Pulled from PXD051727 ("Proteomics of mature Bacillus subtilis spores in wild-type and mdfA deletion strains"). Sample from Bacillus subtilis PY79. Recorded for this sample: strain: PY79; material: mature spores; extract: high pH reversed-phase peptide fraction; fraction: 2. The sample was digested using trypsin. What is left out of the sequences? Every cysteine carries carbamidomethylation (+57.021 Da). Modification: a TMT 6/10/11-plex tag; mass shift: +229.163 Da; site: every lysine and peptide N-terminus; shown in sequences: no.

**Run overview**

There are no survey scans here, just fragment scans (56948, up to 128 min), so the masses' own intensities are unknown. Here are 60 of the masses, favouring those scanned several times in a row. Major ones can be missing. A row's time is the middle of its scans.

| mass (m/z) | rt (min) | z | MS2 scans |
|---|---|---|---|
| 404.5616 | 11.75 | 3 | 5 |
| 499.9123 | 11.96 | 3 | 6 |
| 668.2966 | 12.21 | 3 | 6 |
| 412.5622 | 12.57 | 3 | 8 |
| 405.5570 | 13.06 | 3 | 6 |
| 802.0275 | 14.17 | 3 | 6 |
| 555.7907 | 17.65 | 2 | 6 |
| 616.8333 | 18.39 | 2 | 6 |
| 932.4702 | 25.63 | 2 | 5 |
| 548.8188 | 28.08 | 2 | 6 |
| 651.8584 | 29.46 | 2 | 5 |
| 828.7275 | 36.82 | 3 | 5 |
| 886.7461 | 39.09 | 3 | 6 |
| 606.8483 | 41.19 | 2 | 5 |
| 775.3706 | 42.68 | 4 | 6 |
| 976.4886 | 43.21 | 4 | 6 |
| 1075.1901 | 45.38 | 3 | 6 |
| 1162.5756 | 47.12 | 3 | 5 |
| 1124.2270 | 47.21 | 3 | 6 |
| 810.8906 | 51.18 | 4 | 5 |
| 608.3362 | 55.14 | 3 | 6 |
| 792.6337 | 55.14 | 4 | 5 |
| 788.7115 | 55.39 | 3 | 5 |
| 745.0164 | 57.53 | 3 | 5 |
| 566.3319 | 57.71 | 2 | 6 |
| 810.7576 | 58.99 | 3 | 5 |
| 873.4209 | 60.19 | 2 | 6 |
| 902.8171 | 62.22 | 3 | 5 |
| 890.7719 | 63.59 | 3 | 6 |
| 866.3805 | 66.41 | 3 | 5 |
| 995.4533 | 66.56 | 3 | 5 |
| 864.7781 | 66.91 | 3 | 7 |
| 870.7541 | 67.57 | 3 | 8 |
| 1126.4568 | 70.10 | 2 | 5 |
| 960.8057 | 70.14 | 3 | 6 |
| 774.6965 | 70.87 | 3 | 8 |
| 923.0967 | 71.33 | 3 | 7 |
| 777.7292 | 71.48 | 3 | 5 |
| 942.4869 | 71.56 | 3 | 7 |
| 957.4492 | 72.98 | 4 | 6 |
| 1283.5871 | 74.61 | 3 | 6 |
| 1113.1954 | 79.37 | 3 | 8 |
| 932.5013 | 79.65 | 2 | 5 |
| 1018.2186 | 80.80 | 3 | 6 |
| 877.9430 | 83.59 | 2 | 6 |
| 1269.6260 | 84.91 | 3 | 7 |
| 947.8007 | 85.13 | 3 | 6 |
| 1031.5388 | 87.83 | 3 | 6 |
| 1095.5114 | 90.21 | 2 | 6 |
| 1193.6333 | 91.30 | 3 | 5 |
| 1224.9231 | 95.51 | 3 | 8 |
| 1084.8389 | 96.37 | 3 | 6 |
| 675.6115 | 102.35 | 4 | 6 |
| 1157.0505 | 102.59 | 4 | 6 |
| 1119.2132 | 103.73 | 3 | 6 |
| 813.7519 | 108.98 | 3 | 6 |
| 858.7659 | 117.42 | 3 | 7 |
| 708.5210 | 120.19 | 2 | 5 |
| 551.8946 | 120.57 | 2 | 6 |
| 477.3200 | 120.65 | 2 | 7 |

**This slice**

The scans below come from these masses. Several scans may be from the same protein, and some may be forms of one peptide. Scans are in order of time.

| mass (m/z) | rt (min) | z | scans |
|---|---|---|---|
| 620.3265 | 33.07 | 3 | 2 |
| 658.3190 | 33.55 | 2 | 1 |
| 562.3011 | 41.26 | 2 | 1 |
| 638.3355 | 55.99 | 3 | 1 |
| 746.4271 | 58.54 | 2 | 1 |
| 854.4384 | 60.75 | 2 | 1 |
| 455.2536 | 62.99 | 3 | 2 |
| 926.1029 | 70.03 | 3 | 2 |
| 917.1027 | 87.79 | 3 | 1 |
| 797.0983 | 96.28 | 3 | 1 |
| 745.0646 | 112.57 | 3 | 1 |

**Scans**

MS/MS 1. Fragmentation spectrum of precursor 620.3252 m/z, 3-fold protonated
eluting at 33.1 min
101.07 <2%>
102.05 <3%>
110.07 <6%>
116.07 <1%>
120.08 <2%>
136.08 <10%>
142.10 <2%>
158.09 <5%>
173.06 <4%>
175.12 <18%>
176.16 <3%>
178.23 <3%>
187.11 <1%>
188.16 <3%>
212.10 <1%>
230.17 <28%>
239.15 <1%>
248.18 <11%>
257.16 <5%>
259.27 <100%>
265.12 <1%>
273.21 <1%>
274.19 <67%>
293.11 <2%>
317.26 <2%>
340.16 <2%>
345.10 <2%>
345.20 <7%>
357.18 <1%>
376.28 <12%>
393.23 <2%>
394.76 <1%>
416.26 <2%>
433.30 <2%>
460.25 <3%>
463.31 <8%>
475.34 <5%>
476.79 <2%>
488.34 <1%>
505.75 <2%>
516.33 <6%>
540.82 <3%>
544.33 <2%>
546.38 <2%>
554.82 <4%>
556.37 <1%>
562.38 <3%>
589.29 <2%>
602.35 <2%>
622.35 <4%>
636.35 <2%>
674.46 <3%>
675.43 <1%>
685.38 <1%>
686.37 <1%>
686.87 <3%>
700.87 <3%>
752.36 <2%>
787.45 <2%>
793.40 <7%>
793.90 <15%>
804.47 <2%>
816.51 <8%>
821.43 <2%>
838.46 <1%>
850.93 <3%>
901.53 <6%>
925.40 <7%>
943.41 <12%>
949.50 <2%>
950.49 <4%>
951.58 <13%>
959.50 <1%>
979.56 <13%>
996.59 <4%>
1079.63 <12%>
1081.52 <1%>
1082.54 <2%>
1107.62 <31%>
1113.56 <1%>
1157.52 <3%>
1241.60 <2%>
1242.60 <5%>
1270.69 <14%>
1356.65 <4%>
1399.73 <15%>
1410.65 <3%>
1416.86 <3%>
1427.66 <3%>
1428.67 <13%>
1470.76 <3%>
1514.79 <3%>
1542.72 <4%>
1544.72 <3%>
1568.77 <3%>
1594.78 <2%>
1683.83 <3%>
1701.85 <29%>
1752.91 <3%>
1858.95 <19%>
Identified fragments: {"Q immonium": 101.07, "E immonium": 102.05, "Y immonium": 136.08, "y1-NH3": 158.09, "y1": 175.12, "intact tag": 230.17, "y2-NH3": 257.16, "y2": 274.19, "b1": 345.20, "y4": 460.25, "y5": 589.29, "a2": 674.46, "y6": 752.36, "b10(2+)": 793.40, "b4": 816.51, "b5": 979.56, "a6": 1079.63, "b6": 1107.62, "y10": 1157.52, "b7": 1270.69, "b8": 1399.73, "b9": 1470.76, "y11": 1514.79, "b10-NH3": 1568.77}
Candidates:
1. DKGGYQYEADVR: 90%

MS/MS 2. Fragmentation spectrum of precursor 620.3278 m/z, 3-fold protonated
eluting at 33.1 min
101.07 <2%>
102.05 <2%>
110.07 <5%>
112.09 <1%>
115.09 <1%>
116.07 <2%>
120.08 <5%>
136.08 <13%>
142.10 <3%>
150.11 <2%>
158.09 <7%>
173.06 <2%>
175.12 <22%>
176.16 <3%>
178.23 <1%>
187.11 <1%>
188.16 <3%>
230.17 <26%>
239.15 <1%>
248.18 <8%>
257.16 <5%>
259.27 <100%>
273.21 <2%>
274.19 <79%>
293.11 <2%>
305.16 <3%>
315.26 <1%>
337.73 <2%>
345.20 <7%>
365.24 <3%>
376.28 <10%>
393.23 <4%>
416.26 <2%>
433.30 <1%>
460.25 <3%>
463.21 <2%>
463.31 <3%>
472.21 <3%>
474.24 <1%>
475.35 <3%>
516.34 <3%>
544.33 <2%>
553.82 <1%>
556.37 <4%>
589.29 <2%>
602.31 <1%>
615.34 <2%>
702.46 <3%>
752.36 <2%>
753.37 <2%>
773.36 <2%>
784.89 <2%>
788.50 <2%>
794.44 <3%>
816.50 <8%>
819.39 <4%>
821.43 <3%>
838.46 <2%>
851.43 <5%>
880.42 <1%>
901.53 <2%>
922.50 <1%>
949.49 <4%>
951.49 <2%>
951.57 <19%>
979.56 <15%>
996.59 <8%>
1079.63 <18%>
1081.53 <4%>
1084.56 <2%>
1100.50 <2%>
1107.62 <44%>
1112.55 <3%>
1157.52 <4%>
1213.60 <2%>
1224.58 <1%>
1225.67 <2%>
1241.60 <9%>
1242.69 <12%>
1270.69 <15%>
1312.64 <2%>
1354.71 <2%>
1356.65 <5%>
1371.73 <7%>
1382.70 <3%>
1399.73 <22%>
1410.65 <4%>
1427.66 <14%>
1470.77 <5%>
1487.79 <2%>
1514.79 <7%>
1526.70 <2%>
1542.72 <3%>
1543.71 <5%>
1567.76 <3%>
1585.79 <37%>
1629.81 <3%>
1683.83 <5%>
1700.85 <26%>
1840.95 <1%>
The same precursor as scan 1 and at about the same time. Recurring here: that scan's b9, y1, y2, y4, y5, y6, y10 and y11.
Identified fragments: {"Q immonium": 101.07, "E immonium": 102.05, "R-NH3 immonium": 112.09, "Y immonium": 136.08, "y1-NH3": 158.09, "y1": 175.12, "intact tag": 230.17, "y2-NH3": 257.16, "y2": 274.19, "int YE": 293.11, "b1": 345.20, "y4": 460.25, "y5": 589.29, "b2": 702.46, "y6": 752.36, "b10-NH3(2+)": 784.89, "a4": 788.50, "b4": 816.50, "y7": 880.42, "a5": 951.57, "b5": 979.56, "a6": 1079.63, "y9": 1100.50, "b6": 1107.62, "y10": 1157.52, "a7": 1242.69, "b7": 1270.69, "a8": 1371.73, "b8-NH3": 1382.70, "b8": 1399.73, "b9": 1470.77, "y11": 1514.79, "b10": 1585.79}
Candidates:
1. DKGGYQYEADVR: 99%

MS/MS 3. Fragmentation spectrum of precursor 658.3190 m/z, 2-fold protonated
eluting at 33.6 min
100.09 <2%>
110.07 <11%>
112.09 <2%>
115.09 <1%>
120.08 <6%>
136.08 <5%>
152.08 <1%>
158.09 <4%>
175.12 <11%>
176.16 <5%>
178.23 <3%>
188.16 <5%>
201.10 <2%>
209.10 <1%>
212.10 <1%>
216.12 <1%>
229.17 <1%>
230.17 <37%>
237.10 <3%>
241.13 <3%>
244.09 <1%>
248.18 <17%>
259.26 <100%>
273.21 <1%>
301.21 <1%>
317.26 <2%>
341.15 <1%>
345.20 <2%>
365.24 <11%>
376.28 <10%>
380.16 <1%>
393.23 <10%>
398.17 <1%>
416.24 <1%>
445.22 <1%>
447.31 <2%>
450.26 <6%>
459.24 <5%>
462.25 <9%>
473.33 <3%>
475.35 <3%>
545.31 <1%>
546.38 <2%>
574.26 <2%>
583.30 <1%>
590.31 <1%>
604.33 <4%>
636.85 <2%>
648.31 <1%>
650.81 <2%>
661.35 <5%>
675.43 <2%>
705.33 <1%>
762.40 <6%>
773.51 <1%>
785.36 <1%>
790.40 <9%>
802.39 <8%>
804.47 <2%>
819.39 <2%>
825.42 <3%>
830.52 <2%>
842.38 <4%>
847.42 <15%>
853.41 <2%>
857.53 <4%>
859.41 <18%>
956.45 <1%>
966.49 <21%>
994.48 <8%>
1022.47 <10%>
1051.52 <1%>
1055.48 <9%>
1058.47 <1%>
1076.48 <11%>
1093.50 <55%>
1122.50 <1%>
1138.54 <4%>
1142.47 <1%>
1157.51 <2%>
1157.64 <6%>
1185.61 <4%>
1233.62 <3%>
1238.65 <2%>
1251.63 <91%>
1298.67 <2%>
Identified fragments: {"R-NH3 immonium": 112.09, "F immonium": 120.08, "Y immonium": 136.08, "y1-NH3": 158.09, "y1": 175.12, "intact tag": 230.17, "a1": 365.24, "b1": 393.23, "b2": 450.26, "y4-CH4SO": 462.25, "b4": 604.33, "y6-CH4SO": 648.31, "b5": 661.35, "y7-CH4SO": 705.33, "a6": 762.40, "b6": 790.40, "y8-CH4SO": 802.39, "b7": 847.42, "y9-CH4SO": 859.41, "a8": 966.49, "b8": 994.48}
Candidates:
1. YGPGGEGFM[Oxidation]R: 99%

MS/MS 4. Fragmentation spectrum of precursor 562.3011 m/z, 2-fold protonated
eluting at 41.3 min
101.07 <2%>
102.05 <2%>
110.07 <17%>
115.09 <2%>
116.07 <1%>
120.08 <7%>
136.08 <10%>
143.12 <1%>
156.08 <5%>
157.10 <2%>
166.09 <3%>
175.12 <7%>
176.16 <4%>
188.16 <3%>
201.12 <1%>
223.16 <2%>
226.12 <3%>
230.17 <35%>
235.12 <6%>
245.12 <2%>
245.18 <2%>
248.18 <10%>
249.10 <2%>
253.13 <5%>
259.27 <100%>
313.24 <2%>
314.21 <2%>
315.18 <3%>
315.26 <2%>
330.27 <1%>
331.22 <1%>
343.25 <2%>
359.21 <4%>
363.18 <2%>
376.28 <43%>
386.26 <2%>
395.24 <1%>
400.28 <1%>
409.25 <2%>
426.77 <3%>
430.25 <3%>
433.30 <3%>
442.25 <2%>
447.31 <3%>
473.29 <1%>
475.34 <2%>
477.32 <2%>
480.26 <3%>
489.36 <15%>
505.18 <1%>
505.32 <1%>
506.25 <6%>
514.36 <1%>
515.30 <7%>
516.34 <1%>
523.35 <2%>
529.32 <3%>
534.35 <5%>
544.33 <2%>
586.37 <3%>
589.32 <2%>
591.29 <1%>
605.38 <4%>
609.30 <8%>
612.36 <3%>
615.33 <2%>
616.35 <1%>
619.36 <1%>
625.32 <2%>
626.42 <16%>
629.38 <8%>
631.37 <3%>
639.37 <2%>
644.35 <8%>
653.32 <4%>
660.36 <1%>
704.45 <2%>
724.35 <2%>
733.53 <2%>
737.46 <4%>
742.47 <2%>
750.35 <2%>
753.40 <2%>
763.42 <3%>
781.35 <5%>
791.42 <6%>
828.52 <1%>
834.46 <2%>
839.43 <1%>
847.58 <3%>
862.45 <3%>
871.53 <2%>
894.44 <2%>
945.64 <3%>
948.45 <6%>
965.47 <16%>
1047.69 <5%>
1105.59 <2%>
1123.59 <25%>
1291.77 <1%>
Identified fragments: {"E immonium": 102.05, "F immonium": 120.08, "y1": 175.12, "intact tag": 230.17, "y2-NH3": 245.12, "y3-H2O": 315.18, "a1": 315.26, "b1": 343.25, "b2": 400.28, "y4": 480.26, "b3": 515.30, "y5-H2O": 591.29, "y5": 609.30, "a4": 616.35, "b4": 644.35, "a5": 763.42, "y7": 781.35, "b5": 791.42, "a6": 834.46, "b6": 862.45, "precursor": 1123.59}
Candidates:
1. IGDEFASR: 90%
Likely co-fragmented peptide: EM[Oxidation]FAETDETVNKK/4 at m/z 562.06, with y1 376.28, b2 506.25, b3 653.32, y2 733.53, y3 847.58, y5 1047.69, y7 1291.77

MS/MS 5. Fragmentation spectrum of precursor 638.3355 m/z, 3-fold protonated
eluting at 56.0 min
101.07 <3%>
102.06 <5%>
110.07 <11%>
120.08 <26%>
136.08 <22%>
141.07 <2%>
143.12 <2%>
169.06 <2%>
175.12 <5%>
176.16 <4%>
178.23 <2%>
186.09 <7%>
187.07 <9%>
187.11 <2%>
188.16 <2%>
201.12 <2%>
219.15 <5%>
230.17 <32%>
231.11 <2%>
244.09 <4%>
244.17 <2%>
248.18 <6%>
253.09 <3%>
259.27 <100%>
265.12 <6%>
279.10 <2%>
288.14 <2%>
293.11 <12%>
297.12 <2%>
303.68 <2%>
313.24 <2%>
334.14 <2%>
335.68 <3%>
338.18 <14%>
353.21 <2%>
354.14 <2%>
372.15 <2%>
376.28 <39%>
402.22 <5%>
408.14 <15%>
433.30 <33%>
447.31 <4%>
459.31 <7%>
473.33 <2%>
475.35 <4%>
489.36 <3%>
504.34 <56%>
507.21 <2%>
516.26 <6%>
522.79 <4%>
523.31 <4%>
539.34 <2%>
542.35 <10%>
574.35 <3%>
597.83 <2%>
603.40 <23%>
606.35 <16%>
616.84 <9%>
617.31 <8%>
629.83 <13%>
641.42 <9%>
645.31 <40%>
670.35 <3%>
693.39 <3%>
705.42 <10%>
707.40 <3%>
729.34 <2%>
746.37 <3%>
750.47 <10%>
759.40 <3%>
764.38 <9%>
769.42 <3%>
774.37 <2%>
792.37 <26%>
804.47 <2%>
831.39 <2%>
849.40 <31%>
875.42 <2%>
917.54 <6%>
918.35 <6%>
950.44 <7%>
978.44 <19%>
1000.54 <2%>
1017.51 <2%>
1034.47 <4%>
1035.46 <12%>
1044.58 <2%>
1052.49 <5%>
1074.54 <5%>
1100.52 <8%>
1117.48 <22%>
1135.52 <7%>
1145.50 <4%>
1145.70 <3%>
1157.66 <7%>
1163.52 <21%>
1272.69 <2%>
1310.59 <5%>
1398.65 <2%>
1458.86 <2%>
Identified fragments: {"Q immonium": 101.07, "E immonium": 102.06, "F immonium": 120.08, "int GE-H2O": 169.06, "int GQ": 186.09, "int GE": 187.07, "intact tag": 230.17, "int NE": 244.09, "int EFG": 334.14, "int GEGQ": 372.15, "y1": 376.28, "b2": 402.22, "y2": 433.30, "y3": 504.34, "b3": 516.26, "y4": 603.40, "a4": 617.31, "b4": 645.31, "y5": 750.47, "a5": 764.38, "b5-H2O": 774.37, "b5": 792.37, "b6-H2O": 831.39, "b6": 849.40, "a7": 950.44, "b7": 978.44, "b8": 1035.46, "a9": 1135.52, "b9-H2O": 1145.50, "b9": 1163.52, "b10": 1310.59}
Candidates:
1. GDNEFGEGQFVAGK: 90%

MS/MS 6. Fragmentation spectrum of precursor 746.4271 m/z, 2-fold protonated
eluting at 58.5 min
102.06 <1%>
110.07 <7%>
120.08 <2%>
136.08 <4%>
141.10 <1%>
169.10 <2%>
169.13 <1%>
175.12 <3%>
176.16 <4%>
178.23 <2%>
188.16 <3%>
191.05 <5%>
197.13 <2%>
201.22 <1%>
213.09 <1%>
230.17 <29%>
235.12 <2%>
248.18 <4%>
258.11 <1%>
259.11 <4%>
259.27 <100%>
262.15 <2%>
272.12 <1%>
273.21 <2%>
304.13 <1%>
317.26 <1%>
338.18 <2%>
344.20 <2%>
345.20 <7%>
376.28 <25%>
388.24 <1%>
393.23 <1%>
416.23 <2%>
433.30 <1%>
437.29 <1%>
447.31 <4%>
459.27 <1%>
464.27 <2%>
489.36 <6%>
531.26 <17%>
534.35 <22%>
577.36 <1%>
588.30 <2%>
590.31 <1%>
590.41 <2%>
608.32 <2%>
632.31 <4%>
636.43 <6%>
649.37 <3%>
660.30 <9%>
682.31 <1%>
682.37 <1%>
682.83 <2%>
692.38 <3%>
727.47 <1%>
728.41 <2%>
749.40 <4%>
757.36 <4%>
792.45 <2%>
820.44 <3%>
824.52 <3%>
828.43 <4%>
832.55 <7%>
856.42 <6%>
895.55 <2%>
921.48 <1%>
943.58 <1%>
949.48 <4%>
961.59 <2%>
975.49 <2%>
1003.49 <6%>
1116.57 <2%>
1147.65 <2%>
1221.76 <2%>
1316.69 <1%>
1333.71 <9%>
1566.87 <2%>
Identified fragments: {"E immonium": 102.06, "F immonium": 120.08, "intact tag": 230.17, "int PVF": 344.20, "b1": 345.20, "y1": 376.28, "a2": 388.24, "b2": 416.23, "y2": 489.36, "b3": 531.26, "a4": 632.31, "y3": 636.43, "b4": 660.30, "b5": 757.36, "a6": 828.43, "y5": 832.55, "b6": 856.42, "y6-H2O": 943.58, "y6": 961.59, "a7": 975.49, "b7": 1003.49, "b8": 1116.57, "y8": 1147.65}
Candidates:
1. DADEPVFIK: 99%

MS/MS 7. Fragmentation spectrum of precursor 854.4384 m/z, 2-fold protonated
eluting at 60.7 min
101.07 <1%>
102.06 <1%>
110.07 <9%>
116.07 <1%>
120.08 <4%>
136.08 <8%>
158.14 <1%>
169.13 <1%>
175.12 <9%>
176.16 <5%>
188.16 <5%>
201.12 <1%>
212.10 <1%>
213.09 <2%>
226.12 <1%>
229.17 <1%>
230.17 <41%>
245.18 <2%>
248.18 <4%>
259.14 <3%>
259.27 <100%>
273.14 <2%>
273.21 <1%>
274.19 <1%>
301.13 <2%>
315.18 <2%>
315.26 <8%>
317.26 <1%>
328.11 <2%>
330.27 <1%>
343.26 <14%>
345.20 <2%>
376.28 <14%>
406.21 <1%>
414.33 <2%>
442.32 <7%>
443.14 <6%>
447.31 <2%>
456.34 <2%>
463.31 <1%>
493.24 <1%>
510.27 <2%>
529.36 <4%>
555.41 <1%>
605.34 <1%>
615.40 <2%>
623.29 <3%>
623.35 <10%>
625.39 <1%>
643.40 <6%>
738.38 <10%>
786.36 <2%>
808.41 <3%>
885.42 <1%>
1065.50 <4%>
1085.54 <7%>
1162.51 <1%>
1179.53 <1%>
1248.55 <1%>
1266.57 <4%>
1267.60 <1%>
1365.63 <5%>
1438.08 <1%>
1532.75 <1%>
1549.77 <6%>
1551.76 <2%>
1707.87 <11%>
Identified fragments: {"F immonium": 120.08, "y1": 175.12, "intact tag": 230.17, "y2-NH3": 259.14, "a1": 315.26, "int PDD": 328.11, "b1": 343.26, "y3-NH3": 406.21, "a2": 414.33, "b2": 442.32, "int PDDD": 443.14, "y4-NH3": 493.24, "y4": 510.27, "b3": 529.36, "y5-H2O": 605.34, "a4": 615.40, "y5": 623.35, "b4-H2O": 625.39, "b4": 643.40, "y6": 738.38, "y9": 1065.50, "b8": 1085.54, "y10-NH3": 1162.51, "y10": 1179.53, "y11-H2O": 1248.55, "y11": 1266.57, "y12": 1365.63, "precursor": 1707.87}
Candidates:
1. LVSNPDDDISFTR: 99%

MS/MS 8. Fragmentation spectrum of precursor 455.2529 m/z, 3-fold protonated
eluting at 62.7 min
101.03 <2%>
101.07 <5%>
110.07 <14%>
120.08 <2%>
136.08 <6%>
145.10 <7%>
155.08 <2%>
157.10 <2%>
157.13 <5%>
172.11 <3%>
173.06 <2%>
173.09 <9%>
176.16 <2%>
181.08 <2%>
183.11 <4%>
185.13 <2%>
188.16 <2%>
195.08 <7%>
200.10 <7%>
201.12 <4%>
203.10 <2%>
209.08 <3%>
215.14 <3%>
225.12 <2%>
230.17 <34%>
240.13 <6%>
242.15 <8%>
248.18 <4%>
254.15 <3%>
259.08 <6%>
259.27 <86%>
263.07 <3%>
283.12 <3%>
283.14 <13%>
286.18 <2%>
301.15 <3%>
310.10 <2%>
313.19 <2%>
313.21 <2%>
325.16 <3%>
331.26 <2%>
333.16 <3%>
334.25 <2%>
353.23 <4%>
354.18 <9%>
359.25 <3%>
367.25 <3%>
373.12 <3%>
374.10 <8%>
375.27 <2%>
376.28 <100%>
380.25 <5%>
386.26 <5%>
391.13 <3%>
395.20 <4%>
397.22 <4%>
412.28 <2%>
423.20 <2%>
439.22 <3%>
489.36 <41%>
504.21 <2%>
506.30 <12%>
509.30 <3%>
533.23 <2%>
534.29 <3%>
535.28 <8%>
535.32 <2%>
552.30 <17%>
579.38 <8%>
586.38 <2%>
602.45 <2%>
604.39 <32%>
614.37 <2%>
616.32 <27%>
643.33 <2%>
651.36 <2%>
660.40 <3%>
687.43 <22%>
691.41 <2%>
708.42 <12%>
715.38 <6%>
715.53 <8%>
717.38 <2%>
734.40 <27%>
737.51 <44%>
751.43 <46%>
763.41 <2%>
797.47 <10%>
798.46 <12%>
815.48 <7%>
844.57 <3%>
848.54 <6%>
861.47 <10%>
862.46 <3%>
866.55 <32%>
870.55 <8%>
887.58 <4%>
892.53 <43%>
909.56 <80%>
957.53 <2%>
Identified fragments: nothing assigned
Candidates: no confident match

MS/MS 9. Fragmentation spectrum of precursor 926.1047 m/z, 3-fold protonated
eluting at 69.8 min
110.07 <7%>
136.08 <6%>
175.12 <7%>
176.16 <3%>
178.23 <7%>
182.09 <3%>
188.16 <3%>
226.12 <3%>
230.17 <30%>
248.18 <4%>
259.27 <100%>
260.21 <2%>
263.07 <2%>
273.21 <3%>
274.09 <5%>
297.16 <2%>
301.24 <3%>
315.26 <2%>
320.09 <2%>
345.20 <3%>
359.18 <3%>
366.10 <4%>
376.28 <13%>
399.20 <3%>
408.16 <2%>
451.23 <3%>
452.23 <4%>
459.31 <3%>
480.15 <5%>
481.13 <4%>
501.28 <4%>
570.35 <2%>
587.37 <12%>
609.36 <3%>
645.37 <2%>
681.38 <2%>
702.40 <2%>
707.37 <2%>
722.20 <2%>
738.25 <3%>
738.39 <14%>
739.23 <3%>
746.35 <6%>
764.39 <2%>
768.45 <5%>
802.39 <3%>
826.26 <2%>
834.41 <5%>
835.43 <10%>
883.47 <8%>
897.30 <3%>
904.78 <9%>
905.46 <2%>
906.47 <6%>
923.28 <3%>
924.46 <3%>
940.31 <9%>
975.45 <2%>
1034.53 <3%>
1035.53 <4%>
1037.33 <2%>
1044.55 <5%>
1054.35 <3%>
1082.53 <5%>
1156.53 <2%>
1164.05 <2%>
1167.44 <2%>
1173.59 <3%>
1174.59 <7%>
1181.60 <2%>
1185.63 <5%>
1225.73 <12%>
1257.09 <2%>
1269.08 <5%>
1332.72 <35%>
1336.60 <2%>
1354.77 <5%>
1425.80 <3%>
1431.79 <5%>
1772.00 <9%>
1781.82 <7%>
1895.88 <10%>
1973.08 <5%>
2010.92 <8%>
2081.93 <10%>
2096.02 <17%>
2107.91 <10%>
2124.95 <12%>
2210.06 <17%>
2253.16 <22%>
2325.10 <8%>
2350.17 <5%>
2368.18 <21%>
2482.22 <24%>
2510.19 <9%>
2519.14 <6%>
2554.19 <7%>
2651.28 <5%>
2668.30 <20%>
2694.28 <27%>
Identified fragments: nothing assigned
Candidates: no reliable match

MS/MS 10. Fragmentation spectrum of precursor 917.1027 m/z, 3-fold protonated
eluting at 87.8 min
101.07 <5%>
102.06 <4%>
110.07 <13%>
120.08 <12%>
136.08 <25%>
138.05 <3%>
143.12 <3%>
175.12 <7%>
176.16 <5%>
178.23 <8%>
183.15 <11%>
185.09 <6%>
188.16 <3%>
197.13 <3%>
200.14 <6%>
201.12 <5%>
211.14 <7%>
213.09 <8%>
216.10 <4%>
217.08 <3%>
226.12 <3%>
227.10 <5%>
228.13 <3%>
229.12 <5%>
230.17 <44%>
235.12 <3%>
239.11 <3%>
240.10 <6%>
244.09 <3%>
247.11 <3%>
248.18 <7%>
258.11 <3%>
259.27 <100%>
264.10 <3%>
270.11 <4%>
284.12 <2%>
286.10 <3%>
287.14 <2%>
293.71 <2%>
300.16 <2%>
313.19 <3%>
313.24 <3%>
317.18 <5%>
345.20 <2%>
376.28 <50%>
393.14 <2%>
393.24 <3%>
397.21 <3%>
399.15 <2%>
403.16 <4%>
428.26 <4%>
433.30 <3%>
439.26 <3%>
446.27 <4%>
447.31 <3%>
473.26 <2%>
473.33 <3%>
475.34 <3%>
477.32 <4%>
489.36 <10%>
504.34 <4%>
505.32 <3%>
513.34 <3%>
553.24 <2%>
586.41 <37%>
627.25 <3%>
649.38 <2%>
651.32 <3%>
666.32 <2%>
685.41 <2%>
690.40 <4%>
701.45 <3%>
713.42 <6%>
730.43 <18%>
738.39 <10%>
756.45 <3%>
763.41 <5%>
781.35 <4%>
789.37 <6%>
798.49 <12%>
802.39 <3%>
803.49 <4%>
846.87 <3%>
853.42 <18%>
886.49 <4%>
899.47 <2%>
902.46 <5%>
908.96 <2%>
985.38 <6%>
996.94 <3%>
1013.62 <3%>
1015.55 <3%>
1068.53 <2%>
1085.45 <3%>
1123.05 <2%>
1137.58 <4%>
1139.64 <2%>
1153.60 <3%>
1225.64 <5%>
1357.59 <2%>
Identified fragments: nothing assigned
Candidates: unidentified

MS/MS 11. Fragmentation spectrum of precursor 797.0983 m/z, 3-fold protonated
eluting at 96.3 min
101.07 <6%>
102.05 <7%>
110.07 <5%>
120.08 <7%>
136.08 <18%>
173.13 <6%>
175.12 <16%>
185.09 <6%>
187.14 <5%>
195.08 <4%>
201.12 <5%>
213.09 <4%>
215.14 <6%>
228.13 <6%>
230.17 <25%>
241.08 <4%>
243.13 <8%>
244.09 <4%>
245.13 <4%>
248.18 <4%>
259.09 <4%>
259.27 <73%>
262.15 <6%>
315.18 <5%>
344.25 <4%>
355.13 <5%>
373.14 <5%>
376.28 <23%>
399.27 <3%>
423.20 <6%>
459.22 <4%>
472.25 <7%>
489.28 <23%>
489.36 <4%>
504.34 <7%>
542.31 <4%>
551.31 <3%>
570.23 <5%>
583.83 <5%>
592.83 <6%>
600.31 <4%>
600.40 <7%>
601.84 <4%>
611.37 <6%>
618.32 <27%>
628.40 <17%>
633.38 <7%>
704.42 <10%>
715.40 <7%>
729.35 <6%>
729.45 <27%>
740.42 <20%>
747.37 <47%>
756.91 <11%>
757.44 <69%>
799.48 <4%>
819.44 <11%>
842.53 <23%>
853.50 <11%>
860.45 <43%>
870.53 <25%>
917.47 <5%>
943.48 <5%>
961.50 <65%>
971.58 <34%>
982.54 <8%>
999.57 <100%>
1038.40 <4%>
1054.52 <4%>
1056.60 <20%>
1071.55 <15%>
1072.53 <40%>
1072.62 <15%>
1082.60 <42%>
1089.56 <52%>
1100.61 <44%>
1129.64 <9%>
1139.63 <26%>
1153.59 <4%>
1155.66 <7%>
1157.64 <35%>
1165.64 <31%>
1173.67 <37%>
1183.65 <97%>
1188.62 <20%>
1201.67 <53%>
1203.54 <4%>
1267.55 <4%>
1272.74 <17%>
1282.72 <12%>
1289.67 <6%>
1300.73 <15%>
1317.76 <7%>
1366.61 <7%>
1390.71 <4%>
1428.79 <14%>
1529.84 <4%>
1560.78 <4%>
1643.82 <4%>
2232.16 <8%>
Identified fragments: {"Q immonium": 101.07, "E immonium": 102.05, "int TV-CO": 173.13, "y1": 175.12, "int TI-CO": 187.14, "int TV": 201.12, "int TI": 215.14, "int VQ": 228.13, "intact tag": 230.17, "int EE-H2O": 241.08, "int IE": 243.13, "int EN": 244.09, "y2-NH3": 245.13, "int EE": 259.09, "y2": 262.15, "int EEN-H2O": 355.13, "int EEN": 373.14, "y4-NH3": 472.25, "y4": 489.28, "y5-H2O": 600.31, "a3": 600.40, "b3-NH3": 611.37, "y5": 618.32, "b3": 628.40, "y6-H2O": 729.35, "a4": 729.45, "b4-NH3": 740.42, "y6": 747.37, "b11-NH3(2+)": 756.91, "b4": 757.44, "a5": 842.53, "b5-NH3": 853.50, "y7": 860.45, "b5": 870.53, "y8-H2O": 943.48, "y8": 961.50, "a6": 971.58, "b6-NH3": 982.54, "b6": 999.57, "y9-H2O": 1071.55, "y9-NH3": 1072.53, "a7": 1072.62, "b7-H2O": 1082.60, "y9": 1089.56, "b7": 1100.61, "a8": 1173.67, "b8-H2O": 1183.65, "y10": 1188.62, "b8": 1201.67, "a9": 1272.74, "b9-H2O": 1282.72, "y11": 1289.67, "b9": 1300.73, "y12": 1390.71, "b10": 1428.79, "b11": 1529.84}
Candidates:
1. RIEEIETTVQTIEENISR: 99%

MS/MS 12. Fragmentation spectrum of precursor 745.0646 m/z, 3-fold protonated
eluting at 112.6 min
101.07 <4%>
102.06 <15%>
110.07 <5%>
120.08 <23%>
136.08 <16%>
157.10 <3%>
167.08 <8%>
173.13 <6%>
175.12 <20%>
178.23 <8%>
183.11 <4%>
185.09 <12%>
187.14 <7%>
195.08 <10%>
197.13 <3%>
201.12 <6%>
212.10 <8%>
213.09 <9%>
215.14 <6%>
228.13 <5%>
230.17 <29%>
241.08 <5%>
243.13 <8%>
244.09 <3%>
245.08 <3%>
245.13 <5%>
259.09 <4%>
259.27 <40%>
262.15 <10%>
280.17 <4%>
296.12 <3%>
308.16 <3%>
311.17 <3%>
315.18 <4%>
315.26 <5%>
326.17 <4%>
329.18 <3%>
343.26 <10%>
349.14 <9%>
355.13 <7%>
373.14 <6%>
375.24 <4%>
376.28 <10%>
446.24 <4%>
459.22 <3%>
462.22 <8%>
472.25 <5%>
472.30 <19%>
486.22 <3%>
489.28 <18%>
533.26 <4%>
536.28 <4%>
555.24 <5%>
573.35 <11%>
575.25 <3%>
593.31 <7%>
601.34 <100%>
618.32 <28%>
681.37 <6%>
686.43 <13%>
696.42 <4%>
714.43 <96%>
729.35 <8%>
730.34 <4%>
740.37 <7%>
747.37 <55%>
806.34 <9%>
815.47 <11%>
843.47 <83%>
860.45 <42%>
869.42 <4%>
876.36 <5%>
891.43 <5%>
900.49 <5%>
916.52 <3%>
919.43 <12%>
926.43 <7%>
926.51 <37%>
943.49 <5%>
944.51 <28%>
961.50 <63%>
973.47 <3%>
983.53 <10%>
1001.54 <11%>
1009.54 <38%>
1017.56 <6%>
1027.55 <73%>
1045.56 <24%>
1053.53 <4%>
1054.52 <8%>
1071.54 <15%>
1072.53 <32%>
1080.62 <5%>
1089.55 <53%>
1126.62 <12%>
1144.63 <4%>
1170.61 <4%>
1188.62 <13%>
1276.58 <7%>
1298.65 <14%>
Relative to scan 11, the neutral mass is about 156.10 Da lighter. The peaks in common include that scan's y2, y4, y5, y6, y7, y8, y9 and y10. Moved by the same mass: that scan's b3 to 472.30 (b2 here), b4 to 601.34 (b3 here), b5 to 714.43 (b4 here), b6 to 843.47 (b5 here), b7 to 944.51 (b6 here).
Identified fragments: {"Q immonium": 101.07, "E immonium": 102.06, "int TV-CO": 173.13, "y1": 175.12, "int TV-H2O": 183.11, "int TI-CO": 187.14, "int TI-H2O": 197.13, "int TV": 201.12, "int TI": 215.14, "int VQ": 228.13, "intact tag": 230.17, "int EE-H2O": 241.08, "int EI": 243.13, "int EN": 244.09, "y2-NH3": 245.13, "int EE": 259.09, "y2": 262.15, "int TVQ-H2O": 311.17, "a1": 315.26, "int TVQ": 329.18, "b1": 343.26, "int EEN-H2O": 355.13, "int EEN": 373.14, "y3": 375.24, "y4-NH3": 472.25, "b2": 472.30, "int IEEN": 486.22, "y4": 489.28, "y9-H2O(2+)": 536.28, "a3": 573.35, "b3": 601.34, "y5": 618.32, "a4": 686.43, "b4-H2O": 696.42, "b4": 714.43, "y6-H2O": 729.35, "y6-NH3": 730.34, "y6": 747.37, "a5": 815.47, "b5": 843.47, "y7": 860.45, "a6": 916.52, "b6-H2O": 926.51, "y8-H2O": 943.49, "b6": 944.51, "y8": 961.50, "a7": 1017.56, "b7-H2O": 1027.55, "b7": 1045.56, "y9-H2O": 1071.54, "y9-NH3": 1072.53, "y9": 1089.55, "b8-H2O": 1126.62, "b8": 1144.63, "y10-H2O": 1170.61, "y10": 1188.62}
Candidates:
1. IEEIETTVQTIEENISR: 99%

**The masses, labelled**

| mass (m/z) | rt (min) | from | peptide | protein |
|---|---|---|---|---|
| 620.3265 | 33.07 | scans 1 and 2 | DKGGYQYEADVR | ydiF |
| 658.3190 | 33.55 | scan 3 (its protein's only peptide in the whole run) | YGPGGEGFM[Oxidation]R | patB (rests on one peptide) |
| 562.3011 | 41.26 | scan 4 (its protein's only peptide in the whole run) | IGDEFASR | xpt (rests on one peptide) |
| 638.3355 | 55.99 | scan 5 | GDNEFGEGQFVAGK | pcrA |
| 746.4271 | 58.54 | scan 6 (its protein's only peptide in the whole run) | DADEPVFIK | ygxA (rests on one peptide) |
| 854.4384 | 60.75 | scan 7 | LVSNPDDDISFTR | pcrA |
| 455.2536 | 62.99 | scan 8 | unknown | - |
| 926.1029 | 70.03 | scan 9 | unknown | - |
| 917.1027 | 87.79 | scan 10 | unknown | - |
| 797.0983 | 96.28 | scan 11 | RIEEIETTVQTIEENISR | ydiF |
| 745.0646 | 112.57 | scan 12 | IEEIETTVQTIEENISR | ydiF |

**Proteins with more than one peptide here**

- Scans 1, 2, 11 and 12: 3 peptides of Putative ATP-binding protein YdiF (ydiF, O05519). These scans cover residues 132-143 and 579-596 of its 642 residues.
- Scans 5 and 7: 2 peptides of ATP-dependent DNA helicase PcrA (pcrA, O34580). These scans cover residues 326-339 and 401-413 of its 739 residues.